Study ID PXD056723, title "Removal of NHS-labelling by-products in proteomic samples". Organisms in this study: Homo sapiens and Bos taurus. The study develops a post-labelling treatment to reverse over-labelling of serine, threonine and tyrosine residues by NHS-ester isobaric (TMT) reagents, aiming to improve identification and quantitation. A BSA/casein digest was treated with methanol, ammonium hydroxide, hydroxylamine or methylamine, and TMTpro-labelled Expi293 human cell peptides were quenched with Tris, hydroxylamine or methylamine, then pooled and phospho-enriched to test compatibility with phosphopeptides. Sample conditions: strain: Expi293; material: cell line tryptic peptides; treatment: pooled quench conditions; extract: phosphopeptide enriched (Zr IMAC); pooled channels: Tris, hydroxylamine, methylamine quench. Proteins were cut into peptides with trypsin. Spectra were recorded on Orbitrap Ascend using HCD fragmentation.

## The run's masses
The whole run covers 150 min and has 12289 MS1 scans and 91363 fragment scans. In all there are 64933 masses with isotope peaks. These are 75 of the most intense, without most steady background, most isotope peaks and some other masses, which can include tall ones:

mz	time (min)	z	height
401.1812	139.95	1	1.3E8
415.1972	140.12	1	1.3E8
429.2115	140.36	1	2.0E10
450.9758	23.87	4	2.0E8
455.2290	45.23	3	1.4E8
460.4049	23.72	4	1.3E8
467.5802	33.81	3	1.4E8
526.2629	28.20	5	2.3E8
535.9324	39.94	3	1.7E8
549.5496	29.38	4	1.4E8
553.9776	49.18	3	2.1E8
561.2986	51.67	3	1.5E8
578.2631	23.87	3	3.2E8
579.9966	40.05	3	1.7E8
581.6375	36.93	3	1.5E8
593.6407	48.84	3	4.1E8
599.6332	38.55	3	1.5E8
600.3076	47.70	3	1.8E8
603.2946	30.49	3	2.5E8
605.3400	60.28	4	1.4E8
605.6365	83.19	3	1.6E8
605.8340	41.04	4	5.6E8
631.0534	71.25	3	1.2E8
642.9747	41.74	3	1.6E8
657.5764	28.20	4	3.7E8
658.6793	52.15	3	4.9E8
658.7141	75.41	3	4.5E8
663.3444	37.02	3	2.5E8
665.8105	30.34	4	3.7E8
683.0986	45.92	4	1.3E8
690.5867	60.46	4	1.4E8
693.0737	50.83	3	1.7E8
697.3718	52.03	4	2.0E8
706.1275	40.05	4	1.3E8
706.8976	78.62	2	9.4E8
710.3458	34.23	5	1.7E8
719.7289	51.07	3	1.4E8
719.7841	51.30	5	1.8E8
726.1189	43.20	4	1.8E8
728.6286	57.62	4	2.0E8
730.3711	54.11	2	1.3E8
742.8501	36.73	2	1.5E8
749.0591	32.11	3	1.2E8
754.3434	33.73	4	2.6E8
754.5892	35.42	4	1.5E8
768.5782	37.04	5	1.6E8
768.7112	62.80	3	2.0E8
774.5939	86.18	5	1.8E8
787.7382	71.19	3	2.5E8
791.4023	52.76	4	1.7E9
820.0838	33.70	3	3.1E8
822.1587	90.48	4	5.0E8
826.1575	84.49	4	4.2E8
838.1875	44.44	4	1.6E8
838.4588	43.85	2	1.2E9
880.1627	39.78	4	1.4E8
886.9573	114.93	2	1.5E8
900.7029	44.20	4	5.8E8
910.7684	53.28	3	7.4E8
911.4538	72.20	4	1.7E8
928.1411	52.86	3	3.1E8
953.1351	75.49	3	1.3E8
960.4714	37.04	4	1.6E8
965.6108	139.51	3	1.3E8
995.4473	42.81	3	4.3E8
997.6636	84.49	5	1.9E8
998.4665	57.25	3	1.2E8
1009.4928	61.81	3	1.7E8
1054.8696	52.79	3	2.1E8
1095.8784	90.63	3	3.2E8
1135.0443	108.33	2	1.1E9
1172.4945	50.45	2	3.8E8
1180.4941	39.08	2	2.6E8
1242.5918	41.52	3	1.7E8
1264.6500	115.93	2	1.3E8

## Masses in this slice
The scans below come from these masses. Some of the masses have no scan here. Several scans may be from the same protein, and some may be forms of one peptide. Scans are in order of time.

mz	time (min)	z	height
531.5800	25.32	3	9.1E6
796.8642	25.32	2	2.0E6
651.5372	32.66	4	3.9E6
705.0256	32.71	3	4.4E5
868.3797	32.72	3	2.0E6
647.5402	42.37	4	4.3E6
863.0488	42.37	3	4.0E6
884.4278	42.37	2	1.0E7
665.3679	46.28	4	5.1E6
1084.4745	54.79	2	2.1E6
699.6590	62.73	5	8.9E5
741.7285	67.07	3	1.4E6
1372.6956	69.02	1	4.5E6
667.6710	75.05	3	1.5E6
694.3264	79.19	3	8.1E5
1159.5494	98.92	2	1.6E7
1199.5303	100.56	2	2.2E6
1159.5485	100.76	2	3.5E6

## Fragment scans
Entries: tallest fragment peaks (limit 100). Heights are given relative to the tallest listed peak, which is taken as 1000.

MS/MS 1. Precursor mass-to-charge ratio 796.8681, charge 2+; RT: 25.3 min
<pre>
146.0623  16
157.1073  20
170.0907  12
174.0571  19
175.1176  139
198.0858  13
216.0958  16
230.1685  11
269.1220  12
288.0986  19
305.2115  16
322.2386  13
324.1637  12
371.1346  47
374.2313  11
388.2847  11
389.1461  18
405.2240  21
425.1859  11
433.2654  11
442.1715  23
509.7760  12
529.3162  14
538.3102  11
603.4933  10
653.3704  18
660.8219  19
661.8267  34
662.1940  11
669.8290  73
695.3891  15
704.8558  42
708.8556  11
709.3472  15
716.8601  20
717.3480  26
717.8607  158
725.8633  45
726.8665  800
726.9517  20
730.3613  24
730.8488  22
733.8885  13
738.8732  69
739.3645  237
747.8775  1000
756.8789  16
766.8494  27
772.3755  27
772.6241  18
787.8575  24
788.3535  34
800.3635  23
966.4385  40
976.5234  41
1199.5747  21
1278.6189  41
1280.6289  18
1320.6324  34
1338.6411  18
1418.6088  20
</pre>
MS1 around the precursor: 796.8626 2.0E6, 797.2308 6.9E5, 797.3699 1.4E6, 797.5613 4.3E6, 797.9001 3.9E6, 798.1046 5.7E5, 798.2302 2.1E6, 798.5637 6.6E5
Interpretation: [+42.0106]-MNTAPSRPS[+79.9663]PTRR
Posterior probability: 0.98
Fragment assignments: {"146.0623": "a1", "157.1073": "y1-H2O", "174.0571": "b1", "175.1176": "y1", "198.0858": "int NT-H2O", "216.0958": "int NT", "288.0986": "b2", "371.1346": "b3-H2O", "389.1461": "b3", "442.1715": "b4-H2O", "529.3162": "y4", "660.8219": "b12-H3PO4++", "695.3891": "y6-H3PO4", "747.8775": "precursor-H3PO4++", "772.3755": "a7", "787.8575": "precursor-H2O++", "788.3535": "precursor-NH3++", "800.3635": "b7", "966.4385": "b9-H3PO4", "1320.6324": "b12-H3PO4", "1418.6088": "b12"}

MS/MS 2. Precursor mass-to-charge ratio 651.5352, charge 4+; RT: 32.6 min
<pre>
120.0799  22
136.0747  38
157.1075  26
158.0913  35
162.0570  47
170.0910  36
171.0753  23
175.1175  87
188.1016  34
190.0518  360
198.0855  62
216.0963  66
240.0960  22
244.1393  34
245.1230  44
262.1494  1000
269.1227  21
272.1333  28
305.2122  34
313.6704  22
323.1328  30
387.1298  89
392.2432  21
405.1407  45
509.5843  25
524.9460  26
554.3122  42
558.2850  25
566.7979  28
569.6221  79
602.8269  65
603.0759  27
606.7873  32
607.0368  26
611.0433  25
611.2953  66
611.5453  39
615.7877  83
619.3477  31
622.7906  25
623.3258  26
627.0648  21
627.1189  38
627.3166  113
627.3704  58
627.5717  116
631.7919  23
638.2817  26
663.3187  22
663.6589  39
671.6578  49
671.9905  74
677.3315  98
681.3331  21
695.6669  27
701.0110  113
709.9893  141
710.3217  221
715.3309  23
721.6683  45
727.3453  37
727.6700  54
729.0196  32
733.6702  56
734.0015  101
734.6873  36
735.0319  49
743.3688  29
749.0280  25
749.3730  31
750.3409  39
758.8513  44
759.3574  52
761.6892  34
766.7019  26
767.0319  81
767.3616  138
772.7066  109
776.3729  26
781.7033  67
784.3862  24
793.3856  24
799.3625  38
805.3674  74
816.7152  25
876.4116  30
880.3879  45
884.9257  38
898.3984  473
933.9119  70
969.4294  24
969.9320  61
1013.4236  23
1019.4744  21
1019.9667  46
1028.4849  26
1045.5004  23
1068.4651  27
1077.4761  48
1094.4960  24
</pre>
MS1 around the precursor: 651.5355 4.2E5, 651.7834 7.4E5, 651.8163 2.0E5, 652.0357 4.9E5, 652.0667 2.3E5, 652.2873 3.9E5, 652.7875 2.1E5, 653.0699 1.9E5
Interpretation: [+42.0106]-M[+15.9949]NTAPSRPS[+79.9663]PTRRDPYGFGDSR
Posterior probability: 0.60
Also possible: [+42.0106]-M[+15.9949]NTAPS[+79.9663]RPSPTRRDPYGFGDSR (0.20); [+42.0106]-M[+15.9949]NTAPSRPSPT[+79.9663]RRDPYGFGDSR (0.10)
Fragment assignments, taking the likeliest candidate: {"120.0799": "Imm-F", "136.0747": "Imm-Y", "157.1075": "y1-H2O", "158.0913": "y1-NH3", "162.0570": "a1", "175.1175": "y1", "188.1016": "int NT-CO", "190.0518": "b1", "198.0855": "int NT-H2O", "216.0963": "int NT", "240.0960": "b2-CH4SO", "244.1393": "y2-H2O", "245.1230": "y2-NH3", "262.1494": "y2", "272.1333": "int RD", "387.1298": "b3-H2O", "405.1407": "b3", "638.2817": "y6", "663.3187": "y11++", "709.9893": "y18+++", "710.3217": "y18+++ isotope", "733.6702": "y19+++", "734.0015": "y19+++ isotope", "805.3674": "y21+++", "880.3879": "y8-H2O", "898.3984": "y8", "1013.4236": "y9"}

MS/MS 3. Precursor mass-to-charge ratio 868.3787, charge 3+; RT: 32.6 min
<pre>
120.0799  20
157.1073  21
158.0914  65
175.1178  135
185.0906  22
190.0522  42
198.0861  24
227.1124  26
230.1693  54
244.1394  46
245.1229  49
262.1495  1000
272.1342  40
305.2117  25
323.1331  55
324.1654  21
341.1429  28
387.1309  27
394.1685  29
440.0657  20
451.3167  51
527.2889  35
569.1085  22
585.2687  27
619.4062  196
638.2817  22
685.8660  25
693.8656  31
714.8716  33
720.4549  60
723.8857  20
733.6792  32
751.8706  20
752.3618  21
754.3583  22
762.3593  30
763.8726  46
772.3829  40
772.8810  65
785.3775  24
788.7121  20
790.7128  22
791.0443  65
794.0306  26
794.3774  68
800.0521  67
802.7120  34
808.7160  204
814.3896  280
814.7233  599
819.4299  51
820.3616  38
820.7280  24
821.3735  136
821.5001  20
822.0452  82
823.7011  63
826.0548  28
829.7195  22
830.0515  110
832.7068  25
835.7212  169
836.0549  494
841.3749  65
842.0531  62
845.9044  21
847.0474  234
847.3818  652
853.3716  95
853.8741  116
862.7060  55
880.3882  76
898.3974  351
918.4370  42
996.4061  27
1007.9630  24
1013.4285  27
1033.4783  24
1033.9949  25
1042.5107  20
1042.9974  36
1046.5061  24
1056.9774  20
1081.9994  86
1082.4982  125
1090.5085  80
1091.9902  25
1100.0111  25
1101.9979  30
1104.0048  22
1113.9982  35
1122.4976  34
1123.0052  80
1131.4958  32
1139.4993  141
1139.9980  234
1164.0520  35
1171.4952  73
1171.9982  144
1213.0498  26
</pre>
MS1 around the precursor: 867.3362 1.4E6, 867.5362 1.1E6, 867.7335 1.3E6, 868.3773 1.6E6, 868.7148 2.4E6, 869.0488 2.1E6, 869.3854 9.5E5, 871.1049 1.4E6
Interpretation: [+42.0106]-M[+15.9949]NTAPSRPS[+79.9663]PTRRDPYGFGDSR
Posterior probability: 0.65
Also possible: [+42.0106]-M[+15.9949]NTAPS[+79.9663]RPSPTRRDPYGFGDSR (0.20)
Fragment assignments, taking the likeliest candidate: {"120.0799": "Imm-F", "157.1073": "y1-H2O", "158.0914": "y1-NH3", "175.1178": "y1", "190.0522": "b1", "244.1394": "y2-H2O", "245.1229": "y2-NH3", "262.1495": "y2", "341.1429": "b3-CH4SO", "387.1309": "b3-H2O", "585.2687": "y10++", "638.2817": "y6", "752.3618": "b7-CH4SO", "762.3593": "y13++", "835.7212": "precursor-H3PO4+++", "836.0549": "precursor-H3PO4+++ isotope", "847.0474": "precursor-CH4SO+++", "847.3818": "precursor-CH4SO+++ isotope", "853.3716": "b14++", "853.8741": "b14++ isotope", "862.7060": "precursor-NH3+++", "880.3882": "y8-H2O", "898.3974": "y8", "996.4061": "y9-NH3", "1013.4285": "y9", "1100.0111": "y19++", "1113.9982": "b19++", "1122.4976": "b20-H3PO4++", "1123.0052": "b20-H3PO4++ isotope", "1171.4952": "b20++", "1171.9982": "b20++ isotope"}

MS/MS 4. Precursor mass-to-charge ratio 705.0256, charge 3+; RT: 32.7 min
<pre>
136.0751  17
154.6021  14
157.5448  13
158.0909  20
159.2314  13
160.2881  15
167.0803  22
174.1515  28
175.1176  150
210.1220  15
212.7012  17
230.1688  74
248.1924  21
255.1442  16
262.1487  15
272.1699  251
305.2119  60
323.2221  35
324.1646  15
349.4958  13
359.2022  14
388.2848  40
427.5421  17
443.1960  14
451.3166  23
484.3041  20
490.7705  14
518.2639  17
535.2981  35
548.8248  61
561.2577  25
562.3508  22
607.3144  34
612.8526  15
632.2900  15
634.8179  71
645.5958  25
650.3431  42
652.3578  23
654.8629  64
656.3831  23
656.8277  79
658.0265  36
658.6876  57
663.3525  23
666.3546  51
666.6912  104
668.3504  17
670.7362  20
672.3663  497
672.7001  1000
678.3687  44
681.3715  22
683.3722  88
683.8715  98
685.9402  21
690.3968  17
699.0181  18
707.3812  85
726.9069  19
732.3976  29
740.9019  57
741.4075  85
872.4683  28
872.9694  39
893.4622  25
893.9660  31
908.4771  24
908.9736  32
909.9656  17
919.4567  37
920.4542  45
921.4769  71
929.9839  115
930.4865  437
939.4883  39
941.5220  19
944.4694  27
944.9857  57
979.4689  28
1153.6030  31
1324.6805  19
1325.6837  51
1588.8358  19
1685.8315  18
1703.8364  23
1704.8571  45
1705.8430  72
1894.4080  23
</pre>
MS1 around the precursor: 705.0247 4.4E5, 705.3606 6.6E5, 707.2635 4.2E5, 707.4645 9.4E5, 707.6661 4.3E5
Interpretation: [+304.2071]-TEK[+304.2071]EPDAT[+79.9663]PPSPR
Posterior probability: 0.80
Also possible: [+304.2071]-TEK[+304.2071]EPDATPPS[+79.9663]PR (0.15)
Fragment assignments, taking the likeliest candidate: {"158.0909": "y1-NH3", "175.1176": "y1", "255.1442": "y2-NH3", "272.1699": "y2", "305.2119": "cleaved tag", "359.2022": "y3", "484.3041": "b3++", "535.2981": "b2", "548.8248": "b4++", "654.8629": "b6++", "672.3663": "precursor-H3PO4+++", "672.7001": "precursor-H3PO4+++ isotope", "681.3715": "b7-H2O++", "699.0181": "precursor-H2O+++", "707.3812": "y7-H3PO4", "740.9019": "y11-H3PO4++", "741.4075": "y11-H3PO4++ isotope", "872.4683": "b11-H3PO4++", "872.9694": "b11-H3PO4++ isotope", "919.4567": "y9-H3PO4"}

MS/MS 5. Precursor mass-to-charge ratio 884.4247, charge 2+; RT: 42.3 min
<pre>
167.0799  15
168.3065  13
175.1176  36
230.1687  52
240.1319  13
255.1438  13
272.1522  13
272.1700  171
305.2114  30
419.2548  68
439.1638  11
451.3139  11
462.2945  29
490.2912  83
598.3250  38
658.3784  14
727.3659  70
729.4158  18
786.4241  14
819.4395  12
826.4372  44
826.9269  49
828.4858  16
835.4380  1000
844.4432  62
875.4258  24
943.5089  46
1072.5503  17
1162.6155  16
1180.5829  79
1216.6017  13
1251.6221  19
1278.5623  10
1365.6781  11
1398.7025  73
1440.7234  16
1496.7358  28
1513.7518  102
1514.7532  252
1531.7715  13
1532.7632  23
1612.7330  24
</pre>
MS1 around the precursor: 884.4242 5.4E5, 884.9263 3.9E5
Interpretation: [+304.2071]-NAPAAVDEGSIS[+79.9663]PR
Posterior probability: 0.99
Fragment assignments: {"175.1176": "y1", "240.1319": "int APA", "255.1438": "y2-NH3", "272.1700": "y2", "305.2114": "cleaved tag", "419.2548": "b1", "439.1638": "y3", "462.2945": "a2", "490.2912": "b2", "598.3250": "y6-H3PO4", "658.3784": "b4", "727.3659": "y7-H3PO4", "729.4158": "b5", "828.4858": "b6", "835.4380": "precursor-H3PO4++", "875.4258": "precursor-H2O++", "943.5089": "b7", "1072.5503": "b8", "1180.5829": "y12-H3PO4", "1216.6017": "b10", "1251.6221": "y13-H3PO4", "1278.5623": "y12", "1398.7025": "b12-H3PO4"}

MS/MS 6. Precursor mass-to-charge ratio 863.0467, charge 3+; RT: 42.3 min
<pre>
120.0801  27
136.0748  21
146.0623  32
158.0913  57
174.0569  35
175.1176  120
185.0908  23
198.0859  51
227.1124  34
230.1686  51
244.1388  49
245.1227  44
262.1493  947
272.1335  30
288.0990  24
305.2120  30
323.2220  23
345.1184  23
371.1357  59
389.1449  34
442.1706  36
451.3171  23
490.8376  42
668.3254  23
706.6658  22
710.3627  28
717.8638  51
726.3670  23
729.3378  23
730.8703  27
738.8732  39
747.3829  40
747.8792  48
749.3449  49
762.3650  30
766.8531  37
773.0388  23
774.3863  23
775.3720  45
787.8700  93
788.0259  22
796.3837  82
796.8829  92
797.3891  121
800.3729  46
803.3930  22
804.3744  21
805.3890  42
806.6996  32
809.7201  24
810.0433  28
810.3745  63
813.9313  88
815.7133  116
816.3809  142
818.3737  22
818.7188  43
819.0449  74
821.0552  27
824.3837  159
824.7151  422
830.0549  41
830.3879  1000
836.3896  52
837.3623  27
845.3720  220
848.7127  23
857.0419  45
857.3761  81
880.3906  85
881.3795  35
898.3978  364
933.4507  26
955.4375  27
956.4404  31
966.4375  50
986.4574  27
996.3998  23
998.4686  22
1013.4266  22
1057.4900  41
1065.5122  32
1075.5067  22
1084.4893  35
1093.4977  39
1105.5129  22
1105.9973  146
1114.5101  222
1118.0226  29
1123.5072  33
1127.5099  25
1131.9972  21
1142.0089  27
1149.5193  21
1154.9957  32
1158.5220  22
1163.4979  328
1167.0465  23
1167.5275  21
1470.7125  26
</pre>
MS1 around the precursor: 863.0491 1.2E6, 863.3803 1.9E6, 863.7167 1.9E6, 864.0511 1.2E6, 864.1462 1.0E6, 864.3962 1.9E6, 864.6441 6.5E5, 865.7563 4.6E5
Against scan 1, this peptide measures about 994.40 Da heavier. The peaks in common include scan 1's b1, b2, b3, b7 and y1.
Interpretation: [+42.0106]-MNTAPSRPS[+79.9663]PTRRDPYGFGDSR
Posterior probability: 0.98
Fragment assignments: {"120.0801": "Imm-F", "136.0748": "Imm-Y", "146.0623": "a1", "158.0913": "y1-NH3", "174.0569": "b1", "175.1176": "y1", "185.0908": "int PS", "244.1388": "y2-H2O", "245.1227": "y2-NH3", "262.1493": "y2", "272.1335": "int RD", "288.0990": "b2", "371.1357": "b3-H2O", "389.1449": "b3", "442.1706": "b4-H2O", "738.8732": "b13-H3PO4++", "762.3650": "y13++", "796.3837": "b14-H3PO4++", "796.8829": "y14-H3PO4++", "797.3891": "y14-H3PO4++ isotope", "800.3729": "b7", "830.3879": "precursor-H3PO4+++", "845.3720": "b14++", "857.0419": "precursor-H2O+++", "857.3761": "precursor-NH3+++", "880.3906": "b8-NH3", "881.3795": "y8-NH3", "898.3978": "y8", "966.4375": "b9-H3PO4", "996.3998": "y9-NH3", "1013.4266": "y9", "1114.5101": "b20-H3PO4++", "1142.0089": "y20-NH3++", "1154.9957": "b20-NH3++", "1163.4979": "b20++"}

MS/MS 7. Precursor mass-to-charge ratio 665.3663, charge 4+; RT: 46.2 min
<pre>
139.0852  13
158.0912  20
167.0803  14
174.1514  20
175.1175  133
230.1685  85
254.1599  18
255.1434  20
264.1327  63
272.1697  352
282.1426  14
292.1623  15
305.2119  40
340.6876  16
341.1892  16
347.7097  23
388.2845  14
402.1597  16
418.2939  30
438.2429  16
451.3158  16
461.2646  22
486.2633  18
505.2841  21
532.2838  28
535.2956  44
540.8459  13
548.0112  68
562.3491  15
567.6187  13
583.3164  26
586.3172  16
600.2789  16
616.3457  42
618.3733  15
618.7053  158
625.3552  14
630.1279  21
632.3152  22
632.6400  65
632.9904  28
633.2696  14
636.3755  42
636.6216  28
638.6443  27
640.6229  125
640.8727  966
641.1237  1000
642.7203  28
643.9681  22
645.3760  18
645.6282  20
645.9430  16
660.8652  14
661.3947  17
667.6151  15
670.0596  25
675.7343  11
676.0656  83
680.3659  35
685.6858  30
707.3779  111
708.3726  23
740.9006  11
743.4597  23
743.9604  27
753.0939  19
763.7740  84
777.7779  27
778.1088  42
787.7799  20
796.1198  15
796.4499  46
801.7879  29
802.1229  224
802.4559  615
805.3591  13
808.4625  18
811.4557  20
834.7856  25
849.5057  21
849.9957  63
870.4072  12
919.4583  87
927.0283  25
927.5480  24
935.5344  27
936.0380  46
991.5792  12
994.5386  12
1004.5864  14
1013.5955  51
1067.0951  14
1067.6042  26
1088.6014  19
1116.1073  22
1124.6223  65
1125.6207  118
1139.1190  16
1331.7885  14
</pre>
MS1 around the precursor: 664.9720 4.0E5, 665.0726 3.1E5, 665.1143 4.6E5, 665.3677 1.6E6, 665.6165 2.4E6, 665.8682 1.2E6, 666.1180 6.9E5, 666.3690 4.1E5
Interpretation: [+304.2071]-LK[+304.2071]TEK[+304.2071]EPDATPPS[+79.9663]PR
Posterior probability: 0.99
Fragment assignments: {"158.0912": "y1-NH3", "175.1175": "y1", "254.1599": "y2-H2O", "255.1434": "y2-NH3", "272.1697": "y2", "305.2119": "cleaved tag", "341.1892": "y3-H3PO4", "418.2939": "b1", "438.2429": "y4-H3PO4", "535.2956": "y5-H3PO4", "540.8459": "b4++", "548.0112": "b6+++", "618.7053": "b8+++", "633.2696": "y5", "640.8727": "precursor-H3PO4++++", "641.1237": "precursor-H3PO4++++ isotope", "660.8652": "precursor-H2O++++", "676.0656": "b10+++", "707.3779": "y7-H3PO4", "740.9006": "y11-H3PO4++", "805.3591": "y7", "919.4583": "y9-H3PO4", "927.5480": "b8++", "1004.5864": "b10-H2O++", "1013.5955": "b10++"}

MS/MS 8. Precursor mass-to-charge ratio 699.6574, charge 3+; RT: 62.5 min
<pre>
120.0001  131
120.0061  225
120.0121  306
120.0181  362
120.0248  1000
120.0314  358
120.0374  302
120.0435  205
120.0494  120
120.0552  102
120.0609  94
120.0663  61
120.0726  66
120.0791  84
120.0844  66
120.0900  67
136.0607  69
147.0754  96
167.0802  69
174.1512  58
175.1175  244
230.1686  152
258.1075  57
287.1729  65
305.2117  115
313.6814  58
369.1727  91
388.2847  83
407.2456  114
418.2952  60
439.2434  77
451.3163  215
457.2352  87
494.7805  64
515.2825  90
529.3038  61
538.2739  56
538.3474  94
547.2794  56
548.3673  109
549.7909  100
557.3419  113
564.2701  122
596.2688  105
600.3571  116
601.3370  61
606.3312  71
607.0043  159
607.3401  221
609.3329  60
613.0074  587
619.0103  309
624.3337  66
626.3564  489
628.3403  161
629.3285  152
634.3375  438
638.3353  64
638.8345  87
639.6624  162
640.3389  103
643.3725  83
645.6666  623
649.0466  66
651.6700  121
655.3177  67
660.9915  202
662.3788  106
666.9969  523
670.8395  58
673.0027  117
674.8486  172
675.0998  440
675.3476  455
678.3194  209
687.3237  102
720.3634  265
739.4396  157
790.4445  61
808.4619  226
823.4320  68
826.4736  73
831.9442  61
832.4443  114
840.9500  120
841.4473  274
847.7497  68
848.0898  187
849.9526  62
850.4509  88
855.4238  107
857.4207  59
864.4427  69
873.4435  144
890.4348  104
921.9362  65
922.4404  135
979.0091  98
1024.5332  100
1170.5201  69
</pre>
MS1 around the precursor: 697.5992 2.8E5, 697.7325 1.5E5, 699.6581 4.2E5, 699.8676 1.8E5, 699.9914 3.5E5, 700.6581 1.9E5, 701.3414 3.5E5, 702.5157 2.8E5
Interpretation: [+304.2071]-LM[+15.9949]RS[+79.9663]STDS[+79.9663]LPGPISR
Posterior probability: 0.75
Also possible: [+304.2071]-LM[+15.9949]RSS[+79.9663]TDS[+79.9663]LPGPISR (0.20)
Fragment assignments, taking the likeliest candidate: {"175.1175": "y1", "305.2117": "cleaved tag", "313.6814": "y6++", "418.2952": "b1", "439.2434": "b5-H3PO4++", "529.3038": "y5", "547.2794": "b7-H3PO4++", "596.2688": "b7++", "609.3329": "y6-NH3", "626.3564": "y6", "666.9969": "precursor-H3PO4+++", "687.3237": "b9-H3PO4++", "739.4396": "y7", "790.4445": "b4-H3PO4", "808.4619": "y8-H3PO4", "1024.5332": "y10-H3PO4"}

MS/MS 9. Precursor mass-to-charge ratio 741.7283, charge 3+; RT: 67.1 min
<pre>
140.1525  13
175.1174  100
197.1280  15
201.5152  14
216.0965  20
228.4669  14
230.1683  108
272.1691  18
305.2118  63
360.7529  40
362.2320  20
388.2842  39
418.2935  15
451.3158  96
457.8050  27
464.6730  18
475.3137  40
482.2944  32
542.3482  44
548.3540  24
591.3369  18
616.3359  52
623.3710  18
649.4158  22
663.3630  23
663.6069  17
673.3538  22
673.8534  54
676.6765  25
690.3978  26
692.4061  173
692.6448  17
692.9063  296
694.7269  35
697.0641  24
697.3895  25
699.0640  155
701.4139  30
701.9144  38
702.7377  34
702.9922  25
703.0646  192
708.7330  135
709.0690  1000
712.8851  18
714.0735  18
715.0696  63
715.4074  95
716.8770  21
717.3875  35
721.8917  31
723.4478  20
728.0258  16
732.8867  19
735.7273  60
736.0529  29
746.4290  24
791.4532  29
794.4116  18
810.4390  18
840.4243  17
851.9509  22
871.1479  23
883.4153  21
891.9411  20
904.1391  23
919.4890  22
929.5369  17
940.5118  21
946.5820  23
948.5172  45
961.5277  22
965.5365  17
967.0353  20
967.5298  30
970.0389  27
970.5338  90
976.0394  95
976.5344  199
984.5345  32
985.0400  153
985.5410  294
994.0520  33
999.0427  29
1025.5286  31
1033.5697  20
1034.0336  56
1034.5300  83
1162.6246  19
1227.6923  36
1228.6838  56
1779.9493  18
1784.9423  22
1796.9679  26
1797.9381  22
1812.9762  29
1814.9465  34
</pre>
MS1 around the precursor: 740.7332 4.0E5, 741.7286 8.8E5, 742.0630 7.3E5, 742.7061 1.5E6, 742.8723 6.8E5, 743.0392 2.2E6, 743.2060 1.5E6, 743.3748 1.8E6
Interpretation: [+304.2071]-GITNTLEESS[+79.9663]SLK[+304.2071]R
Posterior probability: 0.35
Also possible: [+304.2071]-GITNTLEES[+79.9663]SSLK[+304.2071]R (0.30); [+304.2071]-GITNTLEESSS[+79.9663]LK[+304.2071]R (0.30)
Fragment assignments, taking the likeliest candidate: {"175.1174": "y1", "305.2118": "cleaved tag", "360.7529": "y3++", "362.2320": "b1", "475.3137": "b2", "482.2944": "y6-H3PO4++", "690.3978": "b4", "709.0690": "precursor-H3PO4+++", "716.8770": "y9++", "735.7273": "precursor-H2O+++", "736.0529": "precursor-NH3+++", "791.4532": "b5", "976.0394": "b13-H3PO4++", "976.5344": "b13-H3PO4++ isotope", "1033.5697": "b7", "1162.6246": "b8"}

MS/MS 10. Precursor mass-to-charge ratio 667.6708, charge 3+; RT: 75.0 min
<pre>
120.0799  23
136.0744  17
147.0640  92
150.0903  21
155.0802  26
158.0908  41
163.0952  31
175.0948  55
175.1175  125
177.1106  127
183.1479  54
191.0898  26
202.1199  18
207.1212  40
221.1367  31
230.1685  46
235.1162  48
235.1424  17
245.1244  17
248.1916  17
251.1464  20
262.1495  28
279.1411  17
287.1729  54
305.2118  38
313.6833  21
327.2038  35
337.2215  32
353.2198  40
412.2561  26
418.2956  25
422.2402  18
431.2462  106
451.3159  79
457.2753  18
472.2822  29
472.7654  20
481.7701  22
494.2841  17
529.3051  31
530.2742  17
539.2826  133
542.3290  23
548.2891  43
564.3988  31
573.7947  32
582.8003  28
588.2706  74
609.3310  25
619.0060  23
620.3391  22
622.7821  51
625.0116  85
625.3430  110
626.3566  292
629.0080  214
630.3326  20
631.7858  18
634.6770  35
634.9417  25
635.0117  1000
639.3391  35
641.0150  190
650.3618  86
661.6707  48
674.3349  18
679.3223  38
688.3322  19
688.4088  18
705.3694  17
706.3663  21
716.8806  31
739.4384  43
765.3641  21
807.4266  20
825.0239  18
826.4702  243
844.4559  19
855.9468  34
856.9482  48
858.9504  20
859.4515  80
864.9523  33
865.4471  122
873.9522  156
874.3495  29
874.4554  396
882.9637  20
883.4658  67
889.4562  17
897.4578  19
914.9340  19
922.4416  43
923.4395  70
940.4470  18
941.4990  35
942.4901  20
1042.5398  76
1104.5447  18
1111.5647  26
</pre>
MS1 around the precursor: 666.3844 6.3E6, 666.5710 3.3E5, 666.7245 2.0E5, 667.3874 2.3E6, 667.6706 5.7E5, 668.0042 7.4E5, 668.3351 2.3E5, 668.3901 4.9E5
Interpretation: [+304.2071]-LMRSS[+79.9663]TDSLPGPISR
Posterior probability: 0.70
Also possible: [+304.2071]-LMRS[+79.9663]STDSLPGPISR (0.25)
Fragment assignments, taking the likeliest candidate: {"155.0802": "int PG", "158.0908": "y1-NH3", "175.1175": "y1", "245.1244": "y2-NH3", "262.1495": "y2", "305.2118": "cleaved tag", "313.6833": "y6++", "353.2198": "b3++", "418.2956": "b1", "431.2462": "b5-H3PO4++", "472.2822": "y4", "481.7701": "b6-H3PO4++", "529.3051": "y5", "539.2826": "b7-H3PO4++", "582.8003": "b8-H3PO4++", "588.2706": "b7++", "609.3310": "y6-NH3", "622.7821": "b8-H2O++", "626.3566": "y6", "631.7858": "b8++", "635.0117": "precursor-H3PO4+++", "639.3391": "b9-H3PO4++", "661.6707": "precursor-H2O+++", "679.3223": "b9-H2O++", "688.3322": "b9++", "688.4088": "b3-NH3", "739.4384": "y7", "765.3641": "b11++", "826.4702": "y8", "864.9523": "b14-H3PO4++", "941.4990": "y9", "1042.5398": "y10", "1111.5647": "y11-H3PO4"}

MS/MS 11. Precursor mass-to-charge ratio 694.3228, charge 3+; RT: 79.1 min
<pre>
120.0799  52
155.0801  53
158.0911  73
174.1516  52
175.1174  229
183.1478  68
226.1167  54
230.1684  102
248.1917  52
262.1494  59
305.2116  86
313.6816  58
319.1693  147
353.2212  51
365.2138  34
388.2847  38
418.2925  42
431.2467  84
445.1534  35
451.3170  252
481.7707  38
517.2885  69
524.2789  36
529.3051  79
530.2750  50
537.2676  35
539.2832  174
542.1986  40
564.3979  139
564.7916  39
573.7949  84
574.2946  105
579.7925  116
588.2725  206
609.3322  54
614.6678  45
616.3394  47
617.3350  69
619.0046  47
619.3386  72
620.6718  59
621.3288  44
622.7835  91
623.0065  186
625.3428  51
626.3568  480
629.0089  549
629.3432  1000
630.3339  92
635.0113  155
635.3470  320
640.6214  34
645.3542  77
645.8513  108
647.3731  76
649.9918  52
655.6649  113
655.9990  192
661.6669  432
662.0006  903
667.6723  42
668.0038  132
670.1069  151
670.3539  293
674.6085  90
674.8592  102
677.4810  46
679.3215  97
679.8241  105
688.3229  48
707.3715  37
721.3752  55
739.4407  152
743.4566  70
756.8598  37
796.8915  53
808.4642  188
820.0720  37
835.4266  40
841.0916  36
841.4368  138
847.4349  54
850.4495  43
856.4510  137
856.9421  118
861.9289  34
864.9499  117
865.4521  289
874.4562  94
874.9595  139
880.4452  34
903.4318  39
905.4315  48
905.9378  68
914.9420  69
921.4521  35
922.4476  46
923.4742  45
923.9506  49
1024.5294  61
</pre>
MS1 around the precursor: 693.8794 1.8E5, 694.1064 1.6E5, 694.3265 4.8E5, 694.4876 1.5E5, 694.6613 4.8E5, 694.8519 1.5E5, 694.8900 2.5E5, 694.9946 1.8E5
Interpretation: [+304.2071]-LMRSS[+79.9663]TDS[+79.9663]LPGPISR
Posterior probability: 0.60
Also possible: [+304.2071]-LMRS[+79.9663]STDS[+79.9663]LPGPISR (0.40)
Fragment assignments, taking the likeliest candidate: {"158.0911": "y1-NH3", "175.1174": "y1", "262.1494": "y2", "305.2116": "cleaved tag", "313.6816": "y6++", "353.2212": "b3++", "365.2138": "int LPGP", "418.2925": "b1", "431.2467": "b5-H3PO4++", "481.7707": "b6-H3PO4++", "529.3051": "y5", "539.2832": "b7-H3PO4++", "588.2725": "b7++", "609.3322": "y6-NH3", "622.7835": "b8-H3PO4++", "626.3568": "y6", "661.6669": "precursor-H3PO4+++", "662.0006": "precursor-H3PO4+++ isotope", "679.3215": "b9-H3PO4++", "679.8241": "b9-H3PO4++ isotope", "688.3229": "precursor-H2O+++", "739.4407": "y7", "808.4642": "y8-H3PO4", "1024.5294": "y10-H3PO4"}

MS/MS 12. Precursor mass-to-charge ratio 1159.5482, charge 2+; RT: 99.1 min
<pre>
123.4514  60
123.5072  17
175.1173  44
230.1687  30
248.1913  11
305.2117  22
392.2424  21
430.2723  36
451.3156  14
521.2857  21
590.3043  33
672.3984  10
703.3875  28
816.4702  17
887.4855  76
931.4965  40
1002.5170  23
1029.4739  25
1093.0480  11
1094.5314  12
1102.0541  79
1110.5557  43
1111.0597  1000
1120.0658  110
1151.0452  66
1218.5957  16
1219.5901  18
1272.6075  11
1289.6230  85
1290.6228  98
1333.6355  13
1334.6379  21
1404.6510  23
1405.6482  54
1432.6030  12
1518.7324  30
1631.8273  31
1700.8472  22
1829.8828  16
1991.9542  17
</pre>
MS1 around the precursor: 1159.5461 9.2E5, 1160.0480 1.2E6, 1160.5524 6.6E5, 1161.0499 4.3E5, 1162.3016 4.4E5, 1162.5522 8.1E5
Interpretation: [+304.2071]-SES[+79.9663]LIDASEDSQLEAAIR
Posterior probability: 0.99
Fragment assignments: {"175.1173": "y1", "305.2117": "cleaved tag", "392.2424": "b1", "430.2723": "y4", "521.2857": "b2", "590.3043": "b3-H3PO4", "672.3984": "y6", "703.3875": "b4-H3PO4", "816.4702": "b5-H3PO4", "887.4855": "y8", "931.4965": "b6-H3PO4", "1002.5170": "y9", "1029.4739": "b6", "1110.5557": "precursor-H3PO4++", "1151.0452": "precursor-NH3++", "1218.5957": "y11", "1219.5901": "y11 isotope", "1272.6075": "y12-NH3", "1289.6230": "y12", "1290.6228": "y12 isotope", "1333.6355": "b10-H3PO4", "1334.6379": "b10-H3PO4 isotope", "1404.6510": "y13"}

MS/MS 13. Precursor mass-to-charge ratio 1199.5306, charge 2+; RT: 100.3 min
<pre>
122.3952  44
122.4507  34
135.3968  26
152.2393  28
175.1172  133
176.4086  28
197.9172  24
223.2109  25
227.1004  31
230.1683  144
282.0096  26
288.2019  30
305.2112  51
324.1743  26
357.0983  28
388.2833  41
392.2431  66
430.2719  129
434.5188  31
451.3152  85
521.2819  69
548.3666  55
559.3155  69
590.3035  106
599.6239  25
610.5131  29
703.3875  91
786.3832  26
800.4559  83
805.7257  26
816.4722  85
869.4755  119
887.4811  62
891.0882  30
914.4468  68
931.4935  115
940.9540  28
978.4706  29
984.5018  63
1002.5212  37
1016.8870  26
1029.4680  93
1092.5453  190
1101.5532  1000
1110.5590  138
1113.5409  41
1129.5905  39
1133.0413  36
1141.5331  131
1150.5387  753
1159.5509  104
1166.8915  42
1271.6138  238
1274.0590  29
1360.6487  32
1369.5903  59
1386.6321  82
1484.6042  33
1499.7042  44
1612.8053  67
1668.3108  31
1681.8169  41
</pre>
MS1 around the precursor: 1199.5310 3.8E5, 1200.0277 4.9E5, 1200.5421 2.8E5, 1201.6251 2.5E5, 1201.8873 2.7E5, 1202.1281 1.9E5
Relative to scan 12, the neutral mass is about 79.96 Da heavier. The peaks in common include that scan's b1, b2, b6, y1 and y4. Moved by the same mass: that scan's y12 to 1369.5903, y13 to 1484.6042.
Interpretation: [+304.2071]-SES[+79.9663]LIDASEDS[+79.9663]QLEAAIR
Posterior probability: 0.90
Also possible: [+304.2071]-SES[+79.9663]LIDAS[+79.9663]EDSQLEAAIR (0.05)
Fragment assignments, taking the likeliest candidate: {"175.1172": "y1", "288.2019": "y2", "305.2112": "cleaved tag", "392.2431": "b1", "430.2719": "y4", "521.2819": "b2", "559.3155": "y5", "590.3035": "b3-H3PO4", "703.3875": "b4-H3PO4", "800.4559": "y7", "816.4722": "b5-H3PO4", "869.4755": "y8-H3PO4", "914.4468": "b5", "931.4935": "b6-H3PO4", "984.5018": "y9-H3PO4", "1002.5212": "b7-H3PO4", "1029.4680": "b6", "1113.5409": "y10-H3PO4", "1150.5387": "precursor-H3PO4++", "1271.6138": "y12-H3PO4", "1369.5903": "y12", "1386.6321": "y13-H3PO4", "1484.6042": "y13", "1499.7042": "y14-H3PO4", "1612.8053": "y15-H3PO4"}

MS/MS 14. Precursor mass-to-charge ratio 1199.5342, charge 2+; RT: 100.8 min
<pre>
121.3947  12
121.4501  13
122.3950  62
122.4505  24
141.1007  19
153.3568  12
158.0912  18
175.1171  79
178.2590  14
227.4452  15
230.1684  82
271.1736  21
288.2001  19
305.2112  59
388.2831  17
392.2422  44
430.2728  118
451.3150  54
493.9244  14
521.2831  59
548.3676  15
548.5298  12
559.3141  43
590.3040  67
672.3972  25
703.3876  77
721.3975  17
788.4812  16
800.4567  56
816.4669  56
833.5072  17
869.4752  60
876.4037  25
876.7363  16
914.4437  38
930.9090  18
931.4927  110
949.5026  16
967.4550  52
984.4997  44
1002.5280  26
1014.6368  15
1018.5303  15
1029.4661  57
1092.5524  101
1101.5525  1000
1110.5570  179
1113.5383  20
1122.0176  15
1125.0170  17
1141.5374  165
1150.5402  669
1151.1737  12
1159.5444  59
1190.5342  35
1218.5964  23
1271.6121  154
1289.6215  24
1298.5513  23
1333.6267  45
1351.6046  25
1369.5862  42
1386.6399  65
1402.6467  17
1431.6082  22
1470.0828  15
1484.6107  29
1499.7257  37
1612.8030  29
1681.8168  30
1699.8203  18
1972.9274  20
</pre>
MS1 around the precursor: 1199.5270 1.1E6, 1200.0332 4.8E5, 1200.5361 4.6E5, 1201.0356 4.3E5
The same precursor as scan 13 and at about the same time. Shared peaks include that scan's b6, y1, y2, y4, y5, y7, y12 and y13.
Interpretation: [+304.2071]-SES[+79.9663]LIDASEDS[+79.9663]QLEAAIR
Posterior probability: 0.99
Fragment assignments: {"158.0912": "y1-NH3", "175.1171": "y1", "271.1736": "y2-NH3", "288.2001": "y2", "305.2112": "cleaved tag", "392.2422": "b1", "430.2728": "y4", "521.2831": "b2", "559.3141": "y5", "590.3040": "b3-H3PO4", "672.3972": "y6", "703.3876": "b4-H3PO4", "800.4567": "y7", "816.4669": "b5-H3PO4", "869.4752": "y8-H3PO4", "914.4437": "b5", "931.4927": "b6-H3PO4", "967.4550": "y8", "984.4997": "y9-H3PO4", "1002.5280": "b7-H3PO4", "1029.4661": "b6", "1113.5383": "y10-H3PO4", "1150.5402": "precursor-H3PO4++", "1190.5342": "precursor-H2O++", "1218.5964": "b9-H3PO4", "1271.6121": "y12-H3PO4", "1298.5513": "y11", "1333.6267": "b10-H3PO4", "1369.5862": "y12", "1386.6399": "y13-H3PO4", "1431.6082": "b10", "1484.6107": "y13", "1499.7257": "y14-H3PO4", "1612.8030": "y15-H3PO4"}

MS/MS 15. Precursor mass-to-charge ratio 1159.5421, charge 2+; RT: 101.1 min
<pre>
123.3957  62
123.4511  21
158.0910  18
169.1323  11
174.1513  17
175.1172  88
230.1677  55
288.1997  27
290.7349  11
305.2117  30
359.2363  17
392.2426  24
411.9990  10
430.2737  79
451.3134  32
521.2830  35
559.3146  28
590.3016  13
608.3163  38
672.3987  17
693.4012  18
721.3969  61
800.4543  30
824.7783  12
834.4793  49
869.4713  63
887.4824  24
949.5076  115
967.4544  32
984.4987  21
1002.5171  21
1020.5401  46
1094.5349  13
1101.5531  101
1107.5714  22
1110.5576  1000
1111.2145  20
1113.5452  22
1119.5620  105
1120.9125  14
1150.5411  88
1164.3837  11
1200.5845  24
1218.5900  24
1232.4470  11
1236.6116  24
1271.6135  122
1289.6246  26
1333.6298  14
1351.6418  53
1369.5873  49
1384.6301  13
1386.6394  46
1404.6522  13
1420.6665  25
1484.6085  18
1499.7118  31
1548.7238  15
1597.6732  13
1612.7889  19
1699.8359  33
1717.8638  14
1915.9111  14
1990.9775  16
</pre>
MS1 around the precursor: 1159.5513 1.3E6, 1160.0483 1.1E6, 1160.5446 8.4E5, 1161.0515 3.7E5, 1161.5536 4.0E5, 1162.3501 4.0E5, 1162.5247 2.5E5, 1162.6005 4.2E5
Same precursor as scan 12, but 2 min later. A modification may sit on another residue here, which would move the fragments between the two sites. The peaks in common include that scan's b1, b2, y1, y4 and y6.
Interpretation: [+304.2071]-SESLIDASEDS[+79.9663]QLEAAIR
Posterior probability: 0.99
Fragment assignments: {"158.0910": "y1-NH3", "175.1172": "y1", "288.1997": "y2", "305.2117": "cleaved tag", "359.2363": "y3", "392.2426": "b1", "430.2737": "y4", "521.2830": "b2", "559.3146": "y5", "590.3016": "b3-H2O", "608.3163": "b3", "672.3987": "y6", "693.4012": "a4", "721.3969": "b4", "800.4543": "y7", "834.4793": "b5", "869.4713": "y8-H3PO4", "949.5076": "b6", "967.4544": "y8", "984.4987": "y9-H3PO4", "1020.5401": "b7", "1107.5714": "b8", "1110.5576": "precursor-H3PO4++", "1113.5452": "y10-H3PO4", "1150.5411": "precursor-H2O++", "1236.6116": "b9", "1271.6135": "y12-H3PO4", "1333.6298": "b10-H2O", "1351.6418": "b10", "1369.5873": "y12", "1386.6394": "y13-H3PO4", "1420.6665": "b11-H3PO4", "1484.6085": "y13", "1499.7118": "y14-H3PO4", "1548.7238": "b12-H3PO4", "1612.7889": "y15-H3PO4", "1699.8359": "y16-H3PO4"}

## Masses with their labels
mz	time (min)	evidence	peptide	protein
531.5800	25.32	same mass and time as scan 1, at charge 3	[+42.0106]-MNTAPSRPS[+79.9663]PTRR	NCOA5
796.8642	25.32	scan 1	[+42.0106]-MNTAPSRPS[+79.9663]PTRR	NCOA5
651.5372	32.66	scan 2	[+42.0106]-M[+15.9949]NTAPSRPS[+79.9663]PTRRDPYGFGDSR (site uncertain)	NCOA5
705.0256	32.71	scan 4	[+304.2071]-TEK[+304.2071]EPDAT[+79.9663]PPSPR (site uncertain)	ERCC5
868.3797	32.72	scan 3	[+42.0106]-M[+15.9949]NTAPSRPS[+79.9663]PTRRDPYGFGDSR (site uncertain)	NCOA5
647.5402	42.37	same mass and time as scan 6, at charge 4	[+42.0106]-MNTAPSRPS[+79.9663]PTRRDPYGFGDSR	NCOA5
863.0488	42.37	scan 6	[+42.0106]-MNTAPSRPS[+79.9663]PTRRDPYGFGDSR	NCOA5
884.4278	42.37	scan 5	[+304.2071]-NAPAAVDEGSIS[+79.9663]PR	ERCC5
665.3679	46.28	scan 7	[+304.2071]-LK[+304.2071]TEK[+304.2071]EPDATPPS[+79.9663]PR	ERCC5
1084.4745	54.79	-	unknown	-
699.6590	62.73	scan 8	[+304.2071]-LM[+15.9949]RS[+79.9663]STDS[+79.9663]LPGPISR (site uncertain)	NCOA5
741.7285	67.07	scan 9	[+304.2071]-GITNTLEESS[+79.9663]SLK[+304.2071]R (site uncertain)	ERCC5
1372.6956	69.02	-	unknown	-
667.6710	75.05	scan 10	[+304.2071]-LMRSS[+79.9663]TDSLPGPISR (site uncertain)	NCOA5
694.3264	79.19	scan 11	[+304.2071]-LMRSS[+79.9663]TDS[+79.9663]LPGPISR (site uncertain)	NCOA5
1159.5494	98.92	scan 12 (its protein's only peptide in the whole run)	[+304.2071]-SES[+79.9663]LIDASEDSQLEAAIR	UBXN7 (rests on one peptide)
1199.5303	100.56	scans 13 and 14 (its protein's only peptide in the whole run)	[+304.2071]-SES[+79.9663]LIDASEDS[+79.9663]QLEAAIR	UBXN7 (rests on one peptide)
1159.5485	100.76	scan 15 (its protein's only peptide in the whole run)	[+304.2071]-SESLIDASEDS[+79.9663]QLEAAIR	UBXN7 (rests on one peptide)

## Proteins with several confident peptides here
- Scans 1, 2, 3, 6, 8, 10 and 11: 3 peptides of Nuclear receptor coactivator 5 (NCOA5, Q9HCD5). These scans cover residues 1-22 and 374-388 of its 579 residues.
- Scans 4, 5, 7 and 9: 4 peptides of DNA excision repair protein ERCC-5 (ERCC5, P28715). These scans cover residues 329-343, 373-386 and 1059-1072 of its 1186 residues.